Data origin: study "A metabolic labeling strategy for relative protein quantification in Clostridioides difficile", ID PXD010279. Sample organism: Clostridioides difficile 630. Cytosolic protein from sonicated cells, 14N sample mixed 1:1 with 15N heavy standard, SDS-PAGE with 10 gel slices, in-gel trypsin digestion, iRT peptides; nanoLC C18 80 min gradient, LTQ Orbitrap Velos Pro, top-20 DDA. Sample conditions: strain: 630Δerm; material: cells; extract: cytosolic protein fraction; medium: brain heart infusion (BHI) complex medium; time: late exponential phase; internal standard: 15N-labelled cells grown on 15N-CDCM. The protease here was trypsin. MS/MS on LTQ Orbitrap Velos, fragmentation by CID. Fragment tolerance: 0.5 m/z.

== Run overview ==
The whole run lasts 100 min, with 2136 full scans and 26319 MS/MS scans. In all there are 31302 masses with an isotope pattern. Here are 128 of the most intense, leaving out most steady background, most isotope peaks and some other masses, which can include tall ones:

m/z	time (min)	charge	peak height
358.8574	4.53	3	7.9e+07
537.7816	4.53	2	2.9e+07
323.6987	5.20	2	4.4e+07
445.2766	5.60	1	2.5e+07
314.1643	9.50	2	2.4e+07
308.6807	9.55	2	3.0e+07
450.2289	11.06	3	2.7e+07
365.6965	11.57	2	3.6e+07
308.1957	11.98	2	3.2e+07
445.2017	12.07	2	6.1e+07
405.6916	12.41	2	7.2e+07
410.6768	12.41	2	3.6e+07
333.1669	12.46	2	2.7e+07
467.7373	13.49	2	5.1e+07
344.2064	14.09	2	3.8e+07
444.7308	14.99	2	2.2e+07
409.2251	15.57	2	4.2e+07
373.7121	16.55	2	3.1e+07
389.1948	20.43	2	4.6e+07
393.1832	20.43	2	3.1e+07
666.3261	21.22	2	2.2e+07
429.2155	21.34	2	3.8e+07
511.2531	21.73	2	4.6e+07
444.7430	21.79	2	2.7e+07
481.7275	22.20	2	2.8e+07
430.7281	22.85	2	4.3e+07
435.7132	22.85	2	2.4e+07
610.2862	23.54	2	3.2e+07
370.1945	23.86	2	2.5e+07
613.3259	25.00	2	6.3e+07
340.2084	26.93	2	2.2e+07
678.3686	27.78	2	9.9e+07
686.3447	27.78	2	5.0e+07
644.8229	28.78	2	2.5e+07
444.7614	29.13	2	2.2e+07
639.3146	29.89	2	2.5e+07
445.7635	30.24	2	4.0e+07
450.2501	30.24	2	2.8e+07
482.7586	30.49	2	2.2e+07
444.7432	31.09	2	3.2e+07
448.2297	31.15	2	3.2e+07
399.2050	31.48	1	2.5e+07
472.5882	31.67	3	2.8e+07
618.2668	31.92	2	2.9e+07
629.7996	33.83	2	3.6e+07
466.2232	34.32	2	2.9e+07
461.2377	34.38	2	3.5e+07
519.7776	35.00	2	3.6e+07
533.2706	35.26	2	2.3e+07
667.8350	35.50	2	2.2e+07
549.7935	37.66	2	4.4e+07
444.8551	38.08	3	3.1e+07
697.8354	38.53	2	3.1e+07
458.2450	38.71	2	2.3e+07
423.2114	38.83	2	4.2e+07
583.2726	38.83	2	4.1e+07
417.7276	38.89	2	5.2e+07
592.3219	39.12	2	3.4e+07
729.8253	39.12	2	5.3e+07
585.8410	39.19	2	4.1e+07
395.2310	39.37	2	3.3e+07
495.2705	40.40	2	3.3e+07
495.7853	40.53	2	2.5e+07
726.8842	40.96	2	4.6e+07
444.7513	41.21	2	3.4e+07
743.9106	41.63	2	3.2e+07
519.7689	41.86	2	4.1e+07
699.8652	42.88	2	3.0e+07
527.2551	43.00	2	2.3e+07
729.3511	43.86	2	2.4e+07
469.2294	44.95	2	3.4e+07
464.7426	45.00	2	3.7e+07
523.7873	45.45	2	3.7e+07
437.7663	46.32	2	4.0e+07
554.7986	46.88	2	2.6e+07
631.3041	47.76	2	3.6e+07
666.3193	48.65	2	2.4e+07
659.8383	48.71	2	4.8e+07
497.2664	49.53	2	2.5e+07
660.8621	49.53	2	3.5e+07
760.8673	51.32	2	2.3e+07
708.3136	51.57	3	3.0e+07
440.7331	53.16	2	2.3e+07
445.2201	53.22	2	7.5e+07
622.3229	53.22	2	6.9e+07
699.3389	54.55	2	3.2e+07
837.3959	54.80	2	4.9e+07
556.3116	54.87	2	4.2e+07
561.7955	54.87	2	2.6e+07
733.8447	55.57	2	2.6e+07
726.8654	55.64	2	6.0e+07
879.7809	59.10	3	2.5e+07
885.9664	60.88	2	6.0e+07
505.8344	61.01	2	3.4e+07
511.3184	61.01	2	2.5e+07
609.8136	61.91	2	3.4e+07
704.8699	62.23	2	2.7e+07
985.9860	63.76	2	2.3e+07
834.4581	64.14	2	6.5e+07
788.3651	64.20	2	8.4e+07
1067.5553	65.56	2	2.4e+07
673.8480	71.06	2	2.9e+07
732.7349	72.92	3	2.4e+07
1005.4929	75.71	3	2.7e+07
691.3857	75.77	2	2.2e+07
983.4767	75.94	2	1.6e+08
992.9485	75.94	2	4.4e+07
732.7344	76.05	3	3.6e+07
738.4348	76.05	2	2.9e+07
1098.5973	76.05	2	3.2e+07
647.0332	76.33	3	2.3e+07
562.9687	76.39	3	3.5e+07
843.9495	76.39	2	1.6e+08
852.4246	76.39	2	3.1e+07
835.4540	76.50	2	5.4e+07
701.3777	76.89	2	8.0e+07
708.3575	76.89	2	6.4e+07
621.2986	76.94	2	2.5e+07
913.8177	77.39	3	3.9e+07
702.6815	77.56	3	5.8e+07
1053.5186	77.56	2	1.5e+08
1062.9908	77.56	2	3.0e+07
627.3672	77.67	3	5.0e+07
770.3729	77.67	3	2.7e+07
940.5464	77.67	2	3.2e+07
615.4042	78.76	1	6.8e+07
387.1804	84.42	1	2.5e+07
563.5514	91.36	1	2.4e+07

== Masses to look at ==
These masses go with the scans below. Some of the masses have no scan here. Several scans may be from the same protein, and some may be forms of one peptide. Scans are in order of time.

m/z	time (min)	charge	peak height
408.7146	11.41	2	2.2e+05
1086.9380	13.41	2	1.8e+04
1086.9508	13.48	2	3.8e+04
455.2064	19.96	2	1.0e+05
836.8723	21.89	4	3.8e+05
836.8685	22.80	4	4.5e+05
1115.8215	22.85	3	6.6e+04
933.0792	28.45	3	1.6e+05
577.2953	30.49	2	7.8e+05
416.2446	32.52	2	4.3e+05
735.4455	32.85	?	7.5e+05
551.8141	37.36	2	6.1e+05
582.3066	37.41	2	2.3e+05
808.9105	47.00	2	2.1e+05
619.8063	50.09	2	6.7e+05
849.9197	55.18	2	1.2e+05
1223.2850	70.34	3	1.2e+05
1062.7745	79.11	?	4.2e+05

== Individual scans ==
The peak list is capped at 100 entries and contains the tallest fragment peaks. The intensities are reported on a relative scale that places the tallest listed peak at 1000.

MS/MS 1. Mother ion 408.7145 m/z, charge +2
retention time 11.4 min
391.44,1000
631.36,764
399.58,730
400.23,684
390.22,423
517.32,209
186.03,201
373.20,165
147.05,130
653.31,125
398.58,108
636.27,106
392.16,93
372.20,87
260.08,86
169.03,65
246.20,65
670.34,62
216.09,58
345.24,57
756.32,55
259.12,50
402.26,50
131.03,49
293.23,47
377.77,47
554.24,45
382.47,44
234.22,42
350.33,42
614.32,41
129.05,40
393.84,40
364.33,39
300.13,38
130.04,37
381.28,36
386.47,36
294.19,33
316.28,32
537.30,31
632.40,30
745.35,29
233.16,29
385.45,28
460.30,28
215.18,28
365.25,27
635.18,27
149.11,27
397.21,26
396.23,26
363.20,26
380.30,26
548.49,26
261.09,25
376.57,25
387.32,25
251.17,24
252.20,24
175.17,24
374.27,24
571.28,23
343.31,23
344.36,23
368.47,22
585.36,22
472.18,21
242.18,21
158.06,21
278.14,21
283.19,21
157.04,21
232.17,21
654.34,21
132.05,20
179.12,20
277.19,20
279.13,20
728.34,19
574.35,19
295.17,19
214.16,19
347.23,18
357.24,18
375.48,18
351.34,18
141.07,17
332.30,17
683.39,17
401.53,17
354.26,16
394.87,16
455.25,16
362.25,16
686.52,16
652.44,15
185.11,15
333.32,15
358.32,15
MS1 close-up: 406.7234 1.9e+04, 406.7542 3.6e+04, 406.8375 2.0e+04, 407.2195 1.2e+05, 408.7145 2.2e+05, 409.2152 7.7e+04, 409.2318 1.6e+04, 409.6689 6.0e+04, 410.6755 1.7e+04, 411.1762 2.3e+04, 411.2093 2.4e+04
Best candidate: ANNGDVVK
Assignment confidence: high, 99%
Peak labels: y(6) (631.36), precursor-H2O^2+ (399.58), y(5) (517.32), b(2) (186.03), y(7)^2+ (373.20), y(1) (147.05), b(7)-NH3 (653.31), b(2)-NH3 (169.03), y(2) (246.20), b(7) (670.34), y(3) (345.24), b(6)-NH3 (554.24), y(6)-NH3 (614.32), b(3) (300.13), y(6) M+1 (632.40), y(7) (745.35), y(4) (460.30), b(6) (571.28), b(5) (472.18), b(3)-NH3 (283.19), b(7)-NH3 M+1 (654.34)

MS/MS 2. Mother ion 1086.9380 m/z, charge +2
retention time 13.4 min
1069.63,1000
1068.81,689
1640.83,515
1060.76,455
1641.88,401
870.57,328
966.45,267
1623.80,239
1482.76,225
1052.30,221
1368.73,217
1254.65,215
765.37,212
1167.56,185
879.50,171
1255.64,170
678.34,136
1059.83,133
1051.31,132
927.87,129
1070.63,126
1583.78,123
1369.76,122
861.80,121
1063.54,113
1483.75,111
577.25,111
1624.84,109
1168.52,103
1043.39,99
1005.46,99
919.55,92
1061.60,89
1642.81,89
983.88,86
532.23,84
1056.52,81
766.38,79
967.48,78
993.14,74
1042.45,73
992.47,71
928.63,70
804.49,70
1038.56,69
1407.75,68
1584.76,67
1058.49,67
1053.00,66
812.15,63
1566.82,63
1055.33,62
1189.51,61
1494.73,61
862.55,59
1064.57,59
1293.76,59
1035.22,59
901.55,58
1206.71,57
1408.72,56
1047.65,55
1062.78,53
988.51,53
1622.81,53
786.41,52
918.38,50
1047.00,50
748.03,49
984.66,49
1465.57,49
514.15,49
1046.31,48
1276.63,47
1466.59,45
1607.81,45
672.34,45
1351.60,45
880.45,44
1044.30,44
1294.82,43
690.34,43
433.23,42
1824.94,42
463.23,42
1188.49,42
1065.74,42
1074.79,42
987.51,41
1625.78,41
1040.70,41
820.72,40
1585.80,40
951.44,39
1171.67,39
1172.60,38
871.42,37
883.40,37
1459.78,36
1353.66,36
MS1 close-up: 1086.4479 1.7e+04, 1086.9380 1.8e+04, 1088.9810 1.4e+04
Best candidate: TSEDVGTNNSSNSNSTNNSDK selected as M+1
Assignment confidence: fairly high, 85%
Competing matches: other - very low, 15%
Peak labels: y(16) (1640.83), y(16) M+1 (1641.88), y(17)^2+ (870.57), y(9) (966.45), y(16)-NH3 (1623.80), y(14) (1482.76), y(13) (1368.73), y(12) (1254.65), y(7) (765.37), y(11) (1167.56), y(8) (879.50), y(12) M+1 (1255.64), y(6) (678.34), y(18)^2+ (927.87), y(15) (1583.78), y(13) M+1 (1369.76), y(10)-NH3 (1063.54), y(14) M+1 (1483.75), y(5) (577.25), y(16)-NH3 M+1 (1624.84), y(11) M+1 (1168.52), b(10) (1005.46), b(5) (532.23), y(7) M+1 (766.38), y(9) M+1 (967.48), b(8) (804.49), b(14) (1407.75), y(15) M+1 (1584.76), y(15)-NH3 (1566.82), b(12)-NH3 (1189.51), b(15) (1494.73), y(8)-NH3 (862.55), b(13) (1293.76), b(9)-NH3 (901.55), b(12) (1206.71), b(14) M+1 (1408.72), b(10)-NH3 (988.51), y(16)-H2O (1622.81), b(8)-H2O (786.41), b(9) (918.38), b(13)-NH3 (1276.63), b(7)-H2O (672.34), y(13)-NH3 (1351.60), y(8) M+1 (880.45), b(13) M+1 (1294.82), b(7) (690.34), b(4) (433.23), y(4) (463.23), b(12)-H2O (1188.49), b(10)-H2O (987.51)

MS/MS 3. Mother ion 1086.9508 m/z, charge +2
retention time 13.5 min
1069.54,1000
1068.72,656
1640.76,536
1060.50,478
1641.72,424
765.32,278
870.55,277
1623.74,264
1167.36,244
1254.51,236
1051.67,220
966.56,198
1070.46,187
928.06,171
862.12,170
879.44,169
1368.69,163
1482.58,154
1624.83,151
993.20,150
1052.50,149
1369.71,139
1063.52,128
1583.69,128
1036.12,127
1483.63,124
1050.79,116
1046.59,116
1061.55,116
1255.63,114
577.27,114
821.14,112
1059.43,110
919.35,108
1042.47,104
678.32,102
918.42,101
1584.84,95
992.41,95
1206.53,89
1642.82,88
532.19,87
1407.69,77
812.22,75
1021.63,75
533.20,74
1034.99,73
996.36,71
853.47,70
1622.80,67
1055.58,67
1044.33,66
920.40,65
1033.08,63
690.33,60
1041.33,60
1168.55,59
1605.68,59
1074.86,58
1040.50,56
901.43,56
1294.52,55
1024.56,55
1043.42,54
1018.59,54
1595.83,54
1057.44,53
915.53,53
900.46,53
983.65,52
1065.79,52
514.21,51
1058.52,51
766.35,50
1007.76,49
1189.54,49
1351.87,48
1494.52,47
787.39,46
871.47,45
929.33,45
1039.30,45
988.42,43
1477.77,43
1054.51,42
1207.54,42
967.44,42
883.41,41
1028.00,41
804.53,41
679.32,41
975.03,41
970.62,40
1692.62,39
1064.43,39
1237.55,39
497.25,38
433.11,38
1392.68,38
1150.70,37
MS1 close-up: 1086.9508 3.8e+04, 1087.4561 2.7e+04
Best candidate: TSEDVGTNNSSNSNSTNNSDK selected as M+1
Assignment confidence: high, 99%
Peak labels: y(16) (1640.76), y(16) M+1 (1641.72), y(7) (765.32), y(17)^2+ (870.55), y(16)-NH3 (1623.74), y(12) (1254.51), y(9) (966.56), y(18)^2+ (928.06), y(8) (879.44), y(13) (1368.69), y(14) (1482.58), y(16)-NH3 M+1 (1624.83), y(13) M+1 (1369.71), y(10)-NH3 (1063.52), y(15) (1583.69), y(20)^2+ (1036.12), y(14) M+1 (1483.63), y(12) M+1 (1255.63), y(5) (577.27), y(16)^2+ (821.14), y(6) (678.32), b(9) (918.42), y(15) M+1 (1584.84), y(19)^2+ (992.41), b(12) (1206.53), b(5) (532.19), b(14) (1407.69), b(7) (690.33), b(9)-NH3 (901.43), b(9)-H2O (900.46), b(5)-H2O (514.21), y(7) M+1 (766.35), b(12)-NH3 (1189.54), b(15) (1494.52), b(8)-NH3 (787.39), b(10)-NH3 (988.42), b(12) M+1 (1207.54), y(9) M+1 (967.44), y(6) M+1 (679.32), b(17)-NH3 (1692.62), y(10)-NH3 M+1 (1064.43), y(12)-NH3 (1237.55), b(4) (433.11)

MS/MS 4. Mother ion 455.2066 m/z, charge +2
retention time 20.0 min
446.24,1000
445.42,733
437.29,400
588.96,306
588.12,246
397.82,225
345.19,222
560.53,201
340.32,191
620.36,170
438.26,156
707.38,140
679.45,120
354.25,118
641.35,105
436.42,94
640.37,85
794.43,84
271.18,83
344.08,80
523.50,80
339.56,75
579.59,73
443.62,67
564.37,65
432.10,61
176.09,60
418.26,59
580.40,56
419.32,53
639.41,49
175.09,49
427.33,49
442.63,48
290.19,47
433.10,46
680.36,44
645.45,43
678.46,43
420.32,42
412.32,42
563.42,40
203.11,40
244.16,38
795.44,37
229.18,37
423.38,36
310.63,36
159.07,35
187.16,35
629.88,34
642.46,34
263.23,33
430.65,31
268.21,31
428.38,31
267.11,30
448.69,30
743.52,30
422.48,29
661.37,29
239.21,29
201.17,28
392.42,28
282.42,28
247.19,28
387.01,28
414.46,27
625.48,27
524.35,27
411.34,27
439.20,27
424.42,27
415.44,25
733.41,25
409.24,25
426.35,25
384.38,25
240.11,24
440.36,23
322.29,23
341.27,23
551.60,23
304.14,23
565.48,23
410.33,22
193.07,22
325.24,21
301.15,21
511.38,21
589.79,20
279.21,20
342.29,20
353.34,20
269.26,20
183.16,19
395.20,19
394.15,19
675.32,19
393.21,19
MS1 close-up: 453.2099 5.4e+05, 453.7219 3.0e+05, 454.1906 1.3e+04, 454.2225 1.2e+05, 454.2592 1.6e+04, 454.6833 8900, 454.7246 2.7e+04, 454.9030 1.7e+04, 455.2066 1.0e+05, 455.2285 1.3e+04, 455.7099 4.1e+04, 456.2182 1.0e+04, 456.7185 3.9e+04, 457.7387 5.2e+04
Best candidate: SDSPSNFR
Assignment confidence: high, 99%
Peak labels: precursor-H2O^2+ (446.24), b(6) (588.12), y(5) (620.36), y(6) (707.38), y(6)^2+ (354.25), y(3) (436.42), y(4) (523.50), b(3) (290.19), b(2) (203.11), y(4) M+1 (524.35), y(2) (322.29)

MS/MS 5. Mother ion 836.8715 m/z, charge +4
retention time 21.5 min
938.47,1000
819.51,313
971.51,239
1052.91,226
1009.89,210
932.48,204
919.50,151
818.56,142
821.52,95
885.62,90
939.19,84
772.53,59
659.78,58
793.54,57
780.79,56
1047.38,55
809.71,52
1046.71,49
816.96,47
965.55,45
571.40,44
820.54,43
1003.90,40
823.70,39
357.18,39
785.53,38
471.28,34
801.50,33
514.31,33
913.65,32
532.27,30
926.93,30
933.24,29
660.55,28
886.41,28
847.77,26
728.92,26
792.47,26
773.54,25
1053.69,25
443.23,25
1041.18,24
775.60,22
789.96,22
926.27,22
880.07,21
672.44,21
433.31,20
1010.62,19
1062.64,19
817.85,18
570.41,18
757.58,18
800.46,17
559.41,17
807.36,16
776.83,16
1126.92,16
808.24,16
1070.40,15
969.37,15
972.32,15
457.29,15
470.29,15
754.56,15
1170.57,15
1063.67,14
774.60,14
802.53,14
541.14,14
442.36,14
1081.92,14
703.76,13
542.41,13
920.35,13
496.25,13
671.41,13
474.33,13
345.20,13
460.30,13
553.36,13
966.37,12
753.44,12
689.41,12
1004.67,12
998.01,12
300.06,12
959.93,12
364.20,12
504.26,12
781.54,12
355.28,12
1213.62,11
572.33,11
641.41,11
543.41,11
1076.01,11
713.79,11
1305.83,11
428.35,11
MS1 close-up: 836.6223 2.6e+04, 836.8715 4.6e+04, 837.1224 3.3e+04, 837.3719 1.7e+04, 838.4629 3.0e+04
Best candidate: TSEDVGTNNSSNSNSTNNSDKKPSSEESIEGK selected as M+1
Assignment confidence: low, 50%
Competing matches: TSEDVGTNNSSNSNSTN(+0.98)NSDKKPSSEESIEGK - very low, 15%; TSEDVGTNNSSNSNSTNN(+0.98)SDKKPSSEESIEGK - very low, 10%; other - very low, 25%
Peak labels (first sequence): y(27)^3+ (938.47), y(28)^3+ (971.51), y(30)^3+ (1052.91), y(29)^3+ (1009.89), y(26)^3+ (919.50), y(25)^3+ (885.62), y(9) (965.55), b(5)-H2O (514.31), b(5) (532.27), y(9) M+1 (966.37)

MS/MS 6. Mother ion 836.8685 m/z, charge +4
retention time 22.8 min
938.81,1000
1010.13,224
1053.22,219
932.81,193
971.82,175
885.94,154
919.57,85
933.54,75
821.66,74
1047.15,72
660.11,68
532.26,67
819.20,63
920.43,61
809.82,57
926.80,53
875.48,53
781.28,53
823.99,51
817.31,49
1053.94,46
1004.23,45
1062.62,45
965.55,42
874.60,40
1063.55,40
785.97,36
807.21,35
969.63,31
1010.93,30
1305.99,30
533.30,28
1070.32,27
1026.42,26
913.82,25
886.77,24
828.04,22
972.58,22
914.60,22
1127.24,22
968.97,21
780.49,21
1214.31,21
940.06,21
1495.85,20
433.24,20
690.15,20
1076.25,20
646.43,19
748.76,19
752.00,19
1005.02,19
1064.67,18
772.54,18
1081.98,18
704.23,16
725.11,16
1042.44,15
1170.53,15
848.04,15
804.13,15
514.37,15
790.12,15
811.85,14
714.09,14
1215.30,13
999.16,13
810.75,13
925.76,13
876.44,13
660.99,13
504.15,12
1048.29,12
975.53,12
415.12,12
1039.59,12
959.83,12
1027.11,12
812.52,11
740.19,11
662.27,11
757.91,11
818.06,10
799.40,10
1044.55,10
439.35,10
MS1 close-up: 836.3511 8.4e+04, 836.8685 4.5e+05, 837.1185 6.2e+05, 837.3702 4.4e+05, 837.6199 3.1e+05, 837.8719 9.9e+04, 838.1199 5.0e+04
Best candidate: TSEDVGTNNSSNSNSTN(+0.98)NSDKKPSSEESIEGK
Assignment confidence: low, 50%
Competing matches: TSEDVGTNNSSNSNSTNN(+0.98)SDKKPSSEESIEGK - very low, 25%; TSEDVGTNNSSNSN(+0.98)STNNSDKKPSSEESIEGK - very low, 15%
Peak labels (first sequence): y(27)^3+ (938.81), y(29)^3+ (1010.13), y(30)^3+ (1053.22), y(28)^3+ (971.82), y(25)^3+ (885.94), y(26)^3+ (919.57), y(12)^2+ (660.11), b(5) (532.26), y(16)^2+ (875.48), y(10) (1062.62), y(9) (965.55), y(18)^2+ (969.63), y(20)^2+ (1070.32), y(21)^2+ (1127.24), y(23)^2+ (1214.31), b(4) (433.24)

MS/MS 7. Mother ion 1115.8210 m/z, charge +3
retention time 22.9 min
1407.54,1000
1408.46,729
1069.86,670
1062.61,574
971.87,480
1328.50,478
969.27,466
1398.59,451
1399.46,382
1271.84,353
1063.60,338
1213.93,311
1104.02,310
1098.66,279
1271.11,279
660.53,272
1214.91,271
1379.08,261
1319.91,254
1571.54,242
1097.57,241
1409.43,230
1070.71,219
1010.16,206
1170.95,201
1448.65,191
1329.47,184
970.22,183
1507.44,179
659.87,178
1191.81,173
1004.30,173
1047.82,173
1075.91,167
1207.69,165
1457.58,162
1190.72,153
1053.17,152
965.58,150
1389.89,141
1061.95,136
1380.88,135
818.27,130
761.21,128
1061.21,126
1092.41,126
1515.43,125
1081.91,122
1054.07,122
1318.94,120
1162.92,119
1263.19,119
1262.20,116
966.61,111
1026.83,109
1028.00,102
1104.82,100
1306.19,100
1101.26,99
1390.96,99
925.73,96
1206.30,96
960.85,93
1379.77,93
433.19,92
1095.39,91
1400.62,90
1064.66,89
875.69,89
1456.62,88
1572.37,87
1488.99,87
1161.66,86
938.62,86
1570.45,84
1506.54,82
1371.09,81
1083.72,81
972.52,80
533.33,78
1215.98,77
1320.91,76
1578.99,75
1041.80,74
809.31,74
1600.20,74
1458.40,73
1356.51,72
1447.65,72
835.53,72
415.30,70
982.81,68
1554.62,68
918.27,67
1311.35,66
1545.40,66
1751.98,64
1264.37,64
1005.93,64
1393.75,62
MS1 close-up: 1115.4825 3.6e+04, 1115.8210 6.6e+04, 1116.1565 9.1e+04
Best candidate: TSEDVGTNNSSNSN(+0.98)STNNSDKKPSSEESIEGK selected as M+1
Assignment confidence: very low, 35%
Competing matches: TSEDVGTNNSSNSNSTNN(+0.98)SDKKPSSEESIEGK selected as M+1 - very low, 25%; TSEDVGTNNSSNSNSTN(+0.98)NSDKKPSSEESIEGK selected as M+1 - very low, 15%; TSEDVGTNNSSN(+0.98)SNSTNNSDKKPSSEESIEGK selected as M+1 - very low, 5%
Peak labels (first sequence): y(27)^2+ (1407.54), y(20)^2+ (1069.86), y(10) (1062.61), y(28)^3+ (971.87), y(25)^2+ (1328.50), y(18)^2+ (969.27), y(10) M+1 (1063.60), y(23)^2+ (1213.93), y(24)^2+ (1271.11), y(26)^2+ (1379.08), b(30)^2+ (1571.54), y(22)^2+ (1170.95), y(12)^2+ (659.87), y(11) or b(23)^2+ (1190.72), y(9) (965.58), b(11) (1092.41), y(31)^3+ (1081.91), y(9) M+1 (966.61), y(19)^2+ (1026.83), y(17)^2+ (925.73), b(12) (1206.30), b(4) (433.19), y(28)^2+ (1456.62), b(29)^2+ (1506.54), y(5) (533.33), y(30)^2+ (1578.99), y(28)-H2O^2+ (1447.65), b(4)-H2O (415.30), b(9) (918.27)

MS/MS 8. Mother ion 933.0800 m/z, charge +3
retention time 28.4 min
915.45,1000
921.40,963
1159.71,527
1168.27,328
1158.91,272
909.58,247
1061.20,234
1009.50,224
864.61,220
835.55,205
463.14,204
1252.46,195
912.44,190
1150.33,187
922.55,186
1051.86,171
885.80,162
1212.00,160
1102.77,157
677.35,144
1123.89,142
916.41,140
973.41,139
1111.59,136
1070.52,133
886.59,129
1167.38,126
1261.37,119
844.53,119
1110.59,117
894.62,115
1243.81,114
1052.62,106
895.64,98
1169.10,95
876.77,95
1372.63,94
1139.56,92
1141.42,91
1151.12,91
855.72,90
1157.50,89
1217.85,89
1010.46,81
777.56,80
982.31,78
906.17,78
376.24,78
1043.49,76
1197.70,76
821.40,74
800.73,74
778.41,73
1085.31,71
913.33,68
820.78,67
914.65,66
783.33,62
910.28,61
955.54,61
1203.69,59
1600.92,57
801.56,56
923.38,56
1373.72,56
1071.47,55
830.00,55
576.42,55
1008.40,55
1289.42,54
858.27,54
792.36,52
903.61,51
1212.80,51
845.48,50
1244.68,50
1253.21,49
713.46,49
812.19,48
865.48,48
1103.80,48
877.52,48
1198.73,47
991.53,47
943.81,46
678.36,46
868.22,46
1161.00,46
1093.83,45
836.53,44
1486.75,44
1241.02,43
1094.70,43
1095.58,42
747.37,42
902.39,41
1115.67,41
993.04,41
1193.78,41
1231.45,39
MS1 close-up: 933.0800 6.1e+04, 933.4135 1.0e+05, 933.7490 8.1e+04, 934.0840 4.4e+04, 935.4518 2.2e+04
Best candidate: YISTSGSSEGTSSQNNSTSSGTTISGN(+0.98)GK
Assignment confidence: fairly high, 90%
Peak labels: b(24)^2+ (1168.27), b(22)^2+ (1061.20), y(11) (1009.50), y(18)^2+ (864.61), y(9) or b(17)-H2O^2+ (835.55), y(5) (463.14), b(9) (912.44), y(22)^2+ or b(22)-H2O^2+ (1051.86), b(25)^2+ (1212.00), y(7) (677.35), y(24)^2+ (1123.89), b(23)^2+ (1111.59), b(11) (1070.52), y(25)^2+ (1167.38), y(27)^2+ (1261.37), b(17)^2+ (844.53), y(12) (1110.59), b(14) (1372.63), b(12)-H2O (1139.56), b(12) (1157.50), y(26)^2+ (1217.85), y(16)^2+ (777.56), y(4) (376.24), y(13) (1197.70), b(9) M+1 (913.33), b(8) (783.33), b(14) M+1 (1373.72), b(11) M+1 (1071.47), y(6) (576.42), y(15)^2+ (713.46), y(13) M+1 (1198.73), y(11)-H2O (991.53), b(15) (1486.75)

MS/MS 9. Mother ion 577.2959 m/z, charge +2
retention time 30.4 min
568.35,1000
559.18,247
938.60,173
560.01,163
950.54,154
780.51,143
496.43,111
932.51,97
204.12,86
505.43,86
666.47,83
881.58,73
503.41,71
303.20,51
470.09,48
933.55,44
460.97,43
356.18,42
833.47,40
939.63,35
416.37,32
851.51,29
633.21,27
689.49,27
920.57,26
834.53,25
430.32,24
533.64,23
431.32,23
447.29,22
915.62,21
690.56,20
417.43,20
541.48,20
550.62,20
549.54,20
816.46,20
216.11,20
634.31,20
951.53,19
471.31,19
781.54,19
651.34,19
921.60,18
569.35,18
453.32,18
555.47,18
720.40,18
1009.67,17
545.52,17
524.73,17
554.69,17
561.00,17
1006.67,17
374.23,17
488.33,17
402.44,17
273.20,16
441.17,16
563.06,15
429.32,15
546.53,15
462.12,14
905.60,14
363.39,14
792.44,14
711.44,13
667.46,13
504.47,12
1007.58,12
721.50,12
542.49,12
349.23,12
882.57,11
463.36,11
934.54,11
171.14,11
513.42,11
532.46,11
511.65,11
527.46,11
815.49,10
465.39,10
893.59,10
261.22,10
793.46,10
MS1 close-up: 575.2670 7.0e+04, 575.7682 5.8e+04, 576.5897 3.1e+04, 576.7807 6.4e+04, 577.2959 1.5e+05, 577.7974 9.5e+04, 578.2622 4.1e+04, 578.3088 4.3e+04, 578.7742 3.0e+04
Best candidate: SGAGTNYSLVGK
Assignment confidence: high, 99%
Peak labels: precursor-H2O^2+ (568.35), y(9) (938.60), b(10) (950.54), y(7) (780.51), y(10)-H2O^2+ (496.43), b(10)-H2O (932.51), y(2) (204.12), y(10)^2+ (505.43), y(6) (666.47), y(8) (881.58), y(5) (503.41), y(3) (303.20), b(5)-H2O (356.18), b(9)-H2O (833.47), y(9) M+1 (939.63), y(4) (416.37), b(9) (851.51), y(9)-H2O (920.57), b(10) M+1 (951.53), y(7) M+1 (781.54), y(6) M+1 (667.46), y(5) M+1 (504.47), y(8) M+1 (882.57)

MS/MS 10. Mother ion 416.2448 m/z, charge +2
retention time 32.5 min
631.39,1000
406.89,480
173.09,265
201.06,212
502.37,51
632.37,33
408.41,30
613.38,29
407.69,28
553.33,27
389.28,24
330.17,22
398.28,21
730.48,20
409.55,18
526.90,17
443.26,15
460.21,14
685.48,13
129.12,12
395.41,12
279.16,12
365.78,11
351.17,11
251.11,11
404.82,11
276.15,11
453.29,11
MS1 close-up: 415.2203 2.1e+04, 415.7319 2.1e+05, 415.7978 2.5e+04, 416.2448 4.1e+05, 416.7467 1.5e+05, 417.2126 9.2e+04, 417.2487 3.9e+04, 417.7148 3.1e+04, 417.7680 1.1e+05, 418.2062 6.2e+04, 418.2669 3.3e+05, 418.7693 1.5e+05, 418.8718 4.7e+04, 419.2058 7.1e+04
Best candidate: TVEILEK
Assignment confidence: high, 99%
Peak labels: y(5) (631.39), precursor-H2O^2+ (406.89), a(2) (173.09), b(2) (201.06), y(4) (502.37), y(5) M+1 (632.37), y(5)-H2O (613.38), y(3) (389.28), b(3) (330.17), y(6) (730.48), b(4) (443.26), y(2) (276.15)

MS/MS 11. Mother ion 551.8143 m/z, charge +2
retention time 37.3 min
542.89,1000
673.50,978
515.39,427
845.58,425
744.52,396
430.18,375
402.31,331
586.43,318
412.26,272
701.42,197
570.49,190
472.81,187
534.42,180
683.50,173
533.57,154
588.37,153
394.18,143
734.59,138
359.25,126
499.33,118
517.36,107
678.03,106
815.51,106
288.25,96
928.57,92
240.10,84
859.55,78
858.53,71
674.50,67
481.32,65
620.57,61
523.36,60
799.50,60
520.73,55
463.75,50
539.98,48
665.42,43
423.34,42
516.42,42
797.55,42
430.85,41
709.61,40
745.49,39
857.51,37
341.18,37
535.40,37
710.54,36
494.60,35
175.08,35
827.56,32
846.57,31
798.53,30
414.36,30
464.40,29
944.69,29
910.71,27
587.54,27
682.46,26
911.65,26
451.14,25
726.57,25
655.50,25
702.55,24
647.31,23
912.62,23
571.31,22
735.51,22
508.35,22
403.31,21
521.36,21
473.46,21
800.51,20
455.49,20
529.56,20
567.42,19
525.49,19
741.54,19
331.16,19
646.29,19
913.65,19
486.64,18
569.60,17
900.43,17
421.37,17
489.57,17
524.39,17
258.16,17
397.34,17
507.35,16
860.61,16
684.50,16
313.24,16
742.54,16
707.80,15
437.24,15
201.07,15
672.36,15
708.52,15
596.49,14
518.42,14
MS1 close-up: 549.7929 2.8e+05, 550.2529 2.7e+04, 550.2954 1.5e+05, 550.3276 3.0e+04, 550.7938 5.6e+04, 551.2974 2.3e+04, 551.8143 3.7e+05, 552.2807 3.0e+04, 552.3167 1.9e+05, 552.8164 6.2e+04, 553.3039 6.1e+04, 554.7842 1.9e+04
Best candidate: GTVTASALNIR
Assignment confidence: high, 99%
Peak labels: precursor-H2O^2+ (542.89), y(6) (673.50), y(4) (515.39), y(8) (845.58), y(7) (744.52), b(5) (430.18), y(3) (402.31), y(5) (586.43), b(5)-H2O (412.26), b(8) (701.42), y(9)^2+ (472.81), b(8)-H2O (683.50), b(7) (588.37), b(4) (359.25), b(6)-H2O (499.33), b(6) (517.36), b(9) (815.51), y(2) (288.25), b(10) (928.57), b(3)-H2O (240.10), y(6) M+1 (674.50), y(10)^2+ (523.36), y(8)^2+ (423.34), y(4) M+1 (516.42), b(9)-H2O (797.55), y(7) M+1 (745.49), b(4)-H2O (341.18), y(1) (175.08), y(8)-H2O (827.56), y(8) M+1 (846.57), y(9) (944.69), y(5) M+1 (587.54), y(7)-H2O (726.57), y(6)-H2O (655.50), b(8) M+1 (702.55), y(3) M+1 (403.31), b(8)-H2O M+1 (684.50), b(6) M+1 (518.42)

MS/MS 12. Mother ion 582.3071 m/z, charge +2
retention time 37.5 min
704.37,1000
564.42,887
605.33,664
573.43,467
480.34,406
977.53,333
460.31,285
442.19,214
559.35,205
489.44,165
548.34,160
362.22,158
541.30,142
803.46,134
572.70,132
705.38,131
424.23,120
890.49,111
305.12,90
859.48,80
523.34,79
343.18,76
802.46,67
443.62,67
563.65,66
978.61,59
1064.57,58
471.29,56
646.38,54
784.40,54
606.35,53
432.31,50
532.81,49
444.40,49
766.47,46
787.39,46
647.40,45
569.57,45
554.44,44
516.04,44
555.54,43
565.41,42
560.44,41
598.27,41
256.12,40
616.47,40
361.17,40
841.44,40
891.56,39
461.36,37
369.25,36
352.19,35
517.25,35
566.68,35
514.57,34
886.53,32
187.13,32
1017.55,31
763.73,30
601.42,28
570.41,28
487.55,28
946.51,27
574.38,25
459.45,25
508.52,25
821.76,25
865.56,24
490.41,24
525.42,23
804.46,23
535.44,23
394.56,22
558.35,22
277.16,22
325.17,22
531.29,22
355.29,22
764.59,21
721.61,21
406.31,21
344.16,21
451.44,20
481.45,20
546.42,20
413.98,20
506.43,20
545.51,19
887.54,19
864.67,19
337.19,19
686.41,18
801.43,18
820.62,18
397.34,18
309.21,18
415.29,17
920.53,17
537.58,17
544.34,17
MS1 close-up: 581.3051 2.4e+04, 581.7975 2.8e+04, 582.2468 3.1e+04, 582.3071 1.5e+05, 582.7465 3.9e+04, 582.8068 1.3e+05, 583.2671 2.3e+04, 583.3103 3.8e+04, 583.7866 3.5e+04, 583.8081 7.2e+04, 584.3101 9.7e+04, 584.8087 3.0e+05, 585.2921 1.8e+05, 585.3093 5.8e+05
Best candidate: VSSSVVGWGSAK
Assignment confidence: high, 99%
Peak labels: y(7) (704.37), y(6) (605.33), precursor-H2O^2+ (573.43), y(10)-H2O^2+ (480.34), y(10) (977.53), b(5) (460.31), b(5)-H2O (442.19), b(6) (559.35), y(10)^2+ (489.44), y(5) (548.34), y(4) (362.22), b(6)-H2O (541.30), y(8) (803.46), y(7) M+1 (705.38), y(9) (890.49), y(3) (305.12), b(9) (859.48), b(4)-H2O (343.18), b(8) (802.46), y(10) M+1 (978.61), y(11) (1064.57), b(8)-H2O (784.40), y(6) M+1 (606.35), a(5) (432.31), b(6) M+1 (560.44), b(7)-H2O (598.27), b(3)-H2O (256.12), b(7) (616.47), b(4) (361.17), b(9)-H2O (841.44), y(9) M+1 (891.56), b(5) M+1 (461.36), b(2) (187.13), b(11) (1017.55), b(10) (946.51), y(8) M+1 (804.46), y(7)-H2O (686.41)

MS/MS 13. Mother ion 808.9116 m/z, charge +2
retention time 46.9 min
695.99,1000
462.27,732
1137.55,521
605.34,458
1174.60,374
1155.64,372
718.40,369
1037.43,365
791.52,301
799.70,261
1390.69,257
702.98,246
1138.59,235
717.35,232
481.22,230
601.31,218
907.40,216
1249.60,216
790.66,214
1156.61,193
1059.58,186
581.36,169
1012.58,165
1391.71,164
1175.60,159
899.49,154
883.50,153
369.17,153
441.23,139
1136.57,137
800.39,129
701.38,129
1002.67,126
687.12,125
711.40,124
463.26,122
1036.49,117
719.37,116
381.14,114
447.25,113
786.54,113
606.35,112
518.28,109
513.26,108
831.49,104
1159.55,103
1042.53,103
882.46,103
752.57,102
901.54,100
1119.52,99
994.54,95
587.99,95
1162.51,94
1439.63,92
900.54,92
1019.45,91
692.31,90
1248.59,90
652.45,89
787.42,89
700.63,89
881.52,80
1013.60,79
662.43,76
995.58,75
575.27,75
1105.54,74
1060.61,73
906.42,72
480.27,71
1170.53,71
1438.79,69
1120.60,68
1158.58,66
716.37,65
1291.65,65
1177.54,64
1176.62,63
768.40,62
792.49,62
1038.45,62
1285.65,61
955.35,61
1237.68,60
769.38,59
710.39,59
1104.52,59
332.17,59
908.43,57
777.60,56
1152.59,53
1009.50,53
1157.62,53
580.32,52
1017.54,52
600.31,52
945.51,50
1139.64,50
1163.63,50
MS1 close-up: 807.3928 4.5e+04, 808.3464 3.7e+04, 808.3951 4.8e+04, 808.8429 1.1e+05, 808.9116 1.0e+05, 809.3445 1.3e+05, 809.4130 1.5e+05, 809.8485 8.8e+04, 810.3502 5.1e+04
Best candidate: IVLEENEQSLPMSK
Assignment confidence: high, 99%
Peak labels: y(4) (462.27), b(10)-H2O (1137.55), b(10) (1155.64), y(12)^2+ (702.98), y(7) (790.66), b(10) M+1 (1156.61), y(4) M+1 (463.26), b(9) (1042.53), y(13)^2+ (752.57), y(8)-H2O (901.54), y(10) (1162.51), y(6) (662.43), y(5) (575.27), y(11) (1291.65), b(8) (955.35), y(10) M+1 (1163.63)

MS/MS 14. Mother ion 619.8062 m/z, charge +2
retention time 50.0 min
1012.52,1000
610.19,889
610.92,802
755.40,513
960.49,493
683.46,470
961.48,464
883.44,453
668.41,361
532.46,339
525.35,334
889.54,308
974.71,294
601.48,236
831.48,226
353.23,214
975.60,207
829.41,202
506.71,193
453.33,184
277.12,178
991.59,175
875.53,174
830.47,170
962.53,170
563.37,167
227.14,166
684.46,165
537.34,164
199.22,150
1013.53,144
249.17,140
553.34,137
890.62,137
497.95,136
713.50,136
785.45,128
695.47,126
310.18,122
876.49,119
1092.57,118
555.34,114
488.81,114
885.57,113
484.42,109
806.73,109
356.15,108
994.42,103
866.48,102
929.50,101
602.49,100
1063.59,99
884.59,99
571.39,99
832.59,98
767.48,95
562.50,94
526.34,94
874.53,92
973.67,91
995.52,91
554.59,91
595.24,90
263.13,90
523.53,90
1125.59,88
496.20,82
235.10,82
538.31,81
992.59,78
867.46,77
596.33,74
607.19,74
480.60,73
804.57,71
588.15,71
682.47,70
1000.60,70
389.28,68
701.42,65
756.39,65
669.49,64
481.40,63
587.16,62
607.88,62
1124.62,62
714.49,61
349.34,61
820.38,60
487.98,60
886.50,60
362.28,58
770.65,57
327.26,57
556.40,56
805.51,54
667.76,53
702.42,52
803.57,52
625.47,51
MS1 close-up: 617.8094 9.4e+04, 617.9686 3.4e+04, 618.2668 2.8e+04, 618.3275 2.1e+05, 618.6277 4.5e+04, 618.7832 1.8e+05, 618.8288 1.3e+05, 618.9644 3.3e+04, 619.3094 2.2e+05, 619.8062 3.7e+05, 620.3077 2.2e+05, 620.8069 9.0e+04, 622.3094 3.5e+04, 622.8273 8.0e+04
Best candidate: LLEQSN(+0.98)GWYK
Assignment confidence: fairly high, 95%
Peak labels: y(8) (1012.52), precursor-H2O^2+ (610.92), y(6) (755.40), y(7) (883.44), y(5) (668.41), y(9)^2+ (563.37), b(2) (227.14), a(2) (199.22), y(8) M+1 (1013.53), y(4) (553.34), y(2) (310.18), b(9) (1092.57), b(4) (484.42), b(3) (356.15), b(8) (929.50), y(7) M+1 (884.59), b(5) (571.39), y(9) (1125.59), y(3) (496.20), y(6) M+1 (756.39)

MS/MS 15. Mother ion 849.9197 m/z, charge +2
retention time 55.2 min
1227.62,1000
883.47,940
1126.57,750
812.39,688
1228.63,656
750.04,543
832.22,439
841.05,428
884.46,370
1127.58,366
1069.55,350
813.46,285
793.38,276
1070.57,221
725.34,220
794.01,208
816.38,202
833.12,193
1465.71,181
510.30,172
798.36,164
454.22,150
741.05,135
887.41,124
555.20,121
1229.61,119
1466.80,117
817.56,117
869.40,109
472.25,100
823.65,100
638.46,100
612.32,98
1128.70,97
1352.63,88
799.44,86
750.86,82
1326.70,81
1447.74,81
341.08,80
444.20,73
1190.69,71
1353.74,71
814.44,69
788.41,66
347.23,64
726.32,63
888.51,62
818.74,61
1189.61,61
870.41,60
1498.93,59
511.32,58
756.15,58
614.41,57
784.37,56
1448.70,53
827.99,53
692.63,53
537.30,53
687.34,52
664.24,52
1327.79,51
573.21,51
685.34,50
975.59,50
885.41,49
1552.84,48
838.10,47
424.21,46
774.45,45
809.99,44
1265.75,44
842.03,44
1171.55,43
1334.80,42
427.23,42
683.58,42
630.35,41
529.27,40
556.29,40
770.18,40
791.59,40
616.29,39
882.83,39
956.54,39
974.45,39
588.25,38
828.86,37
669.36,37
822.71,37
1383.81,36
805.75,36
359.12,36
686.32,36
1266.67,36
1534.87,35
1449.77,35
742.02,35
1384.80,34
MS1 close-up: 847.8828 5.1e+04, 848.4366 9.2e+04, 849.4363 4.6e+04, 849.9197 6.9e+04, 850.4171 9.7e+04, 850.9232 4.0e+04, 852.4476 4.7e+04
Best candidate: LSN(+0.98)GVTGWASSQYISK
Assignment confidence: fairly high, 95%
Peak labels: y(11) (1227.62), y(8) (883.47), y(10) (1126.57), y(7) (812.39), y(11) M+1 (1228.63), y(14)^2+ (750.04), precursor-H2O^2+ (841.05), y(8) M+1 (884.46), y(10) M+1 (1127.58), y(9) (1069.55), y(7) M+1 (813.46), y(15)^2+ (793.38), y(9) M+1 (1070.57), y(6) (725.34), b(8) (816.38), b(14) (1465.71), y(4) (510.30), b(8)-H2O (798.36), b(5)-H2O (454.22), y(14)-H2O^2+ (741.05), b(9) (887.41), b(6)-H2O (555.20), b(14) M+1 (1466.80), b(8) M+1 (817.56), b(9)-H2O (869.40), b(5) (472.25), y(5) (638.46), b(7)-H2O (612.32), b(13) (1352.63), b(8)-H2O M+1 (799.44), y(12) (1326.70), b(14)-H2O (1447.74), a(5) (444.20), b(13) M+1 (1353.74), a(8) (788.41), y(3) (347.23), y(6) M+1 (726.32), b(9) M+1 (888.51), b(12) (1189.61), y(4) M+1 (511.32), y(11)^2+ (614.41), y(12) M+1 (1327.79), b(6) (573.21), b(15) (1552.84), b(12)-H2O (1171.55), b(7) (630.35), b(10)-H2O (956.54), b(10) (974.45), y(13) (1383.81), y(13) M+1 (1384.80)

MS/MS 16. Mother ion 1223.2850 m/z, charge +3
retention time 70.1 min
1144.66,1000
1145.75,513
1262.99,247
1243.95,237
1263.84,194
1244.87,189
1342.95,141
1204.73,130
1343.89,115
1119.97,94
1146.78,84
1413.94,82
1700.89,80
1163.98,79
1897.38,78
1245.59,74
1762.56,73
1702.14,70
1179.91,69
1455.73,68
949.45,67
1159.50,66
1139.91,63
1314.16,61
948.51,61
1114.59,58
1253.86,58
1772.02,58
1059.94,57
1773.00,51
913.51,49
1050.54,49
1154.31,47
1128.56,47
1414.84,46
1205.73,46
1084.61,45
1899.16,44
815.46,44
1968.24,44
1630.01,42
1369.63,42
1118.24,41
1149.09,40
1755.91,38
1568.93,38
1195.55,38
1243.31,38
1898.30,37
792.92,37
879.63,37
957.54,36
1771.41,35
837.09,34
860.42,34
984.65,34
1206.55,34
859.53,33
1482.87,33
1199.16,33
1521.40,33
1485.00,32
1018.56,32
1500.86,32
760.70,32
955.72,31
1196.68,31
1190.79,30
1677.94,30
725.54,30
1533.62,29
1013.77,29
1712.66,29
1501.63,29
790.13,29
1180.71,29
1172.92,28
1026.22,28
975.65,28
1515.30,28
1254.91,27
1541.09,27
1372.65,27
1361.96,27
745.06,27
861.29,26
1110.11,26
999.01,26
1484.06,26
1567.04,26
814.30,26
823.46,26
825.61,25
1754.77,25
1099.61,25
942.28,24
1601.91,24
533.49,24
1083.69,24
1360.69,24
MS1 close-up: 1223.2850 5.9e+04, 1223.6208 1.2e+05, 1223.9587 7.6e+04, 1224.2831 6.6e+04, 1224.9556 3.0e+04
Best candidate: AGEAKEEVVEETVEEAAPVSEAAVVPVSTGVAGETVK
Assignment confidence: high, 99%
Peak labels: y(12) (1144.66), y(12) M+1 (1145.75), b(25)^2+ (1262.99), y(13) (1243.95), y(13) M+1 (1244.87), y(14) (1342.95), y(14) M+1 (1343.89), b(22)-NH3^2+ (1119.97), y(15) (1413.94), b(16) or y(18) (1700.89), y(10) (948.51), b(17) (1772.02), b(17) M+1 (1773.00), b(9) (913.51), y(15) M+1 (1414.84), y(16) (1485.00), b(14) (1500.86), y(5) (533.49)

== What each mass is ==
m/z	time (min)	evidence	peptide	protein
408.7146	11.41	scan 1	ANNGDVVK	SH3-domain protein (Q18AZ7)
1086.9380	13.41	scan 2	TSEDVGTNNSSNSNSTNNSDK selected as M+1	SH3-domain protein (Q18AZ7)
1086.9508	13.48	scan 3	TSEDVGTNNSSNSNSTNNSDK selected as M+1	SH3-domain protein (Q18AZ7)
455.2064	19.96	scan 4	SDSPSNFR	carA
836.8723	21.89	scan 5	TSEDVGTNNSSNSNSTNNSDKKPSSEESIEGK selected as M+1 (only a guess)	SH3-domain protein (Q18AZ7), if the peptide is right
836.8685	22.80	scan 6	TSEDVGTNNSSNSNSTN(+0.98)NSDKKPSSEESIEGK (site uncertain)	SH3-domain protein (Q18AZ7)
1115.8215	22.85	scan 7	TSEDVGTNNSSNSN(+0.98)STNNSDKKPSSEESIEGK selected as M+1 (uncertain)	SH3-domain protein (Q18AZ7)
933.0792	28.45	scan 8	YISTSGSSEGTSSQNNSTSSGTTISGN(+0.98)GK	SH3-domain protein (Q18AZ7)
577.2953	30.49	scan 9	SGAGTNYSLVGK	SH3-domain protein (Q18AZ7)
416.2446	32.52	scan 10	TVEILEK	SH3-domain protein (Q18AZ7)
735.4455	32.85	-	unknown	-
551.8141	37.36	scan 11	GTVTASALNIR	SH3-domain protein (Q18AZ7)
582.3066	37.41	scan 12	VSSSVVGWGSAK	SH3-domain protein (Q18AZ7)
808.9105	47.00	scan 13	IVLEENEQSLPMSK	prdA
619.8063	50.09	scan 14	LLEQSN(+0.98)GWYK	SH3-domain protein (Q18AZ7)
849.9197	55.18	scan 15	LSN(+0.98)GVTGWASSQYISK	SH3-domain protein (Q18AZ7)
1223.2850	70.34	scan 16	AGEAKEEVVEETVEEAAPVSEAAVVPVSTGVAGETVK	prdA
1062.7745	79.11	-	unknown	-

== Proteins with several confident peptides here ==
- Scans 1, 2, 3, 6, 7, 8, 9, 10, 11, 12, 14 and 15: 10 peptides of SH3-domain protein (CD630_11350, Q18AZ7). These scans cover residues 35-45, 63-69, 78-118, 129-158 and 161-208 of its 431 residues. Scan 5 may belong here too.
- Scans 13 and 16: 2 peptides of D-proline reductase proprotein prdA (prdA, Q17ZY9). These scans cover residues 85-121 and 602-615 of its 626 residues.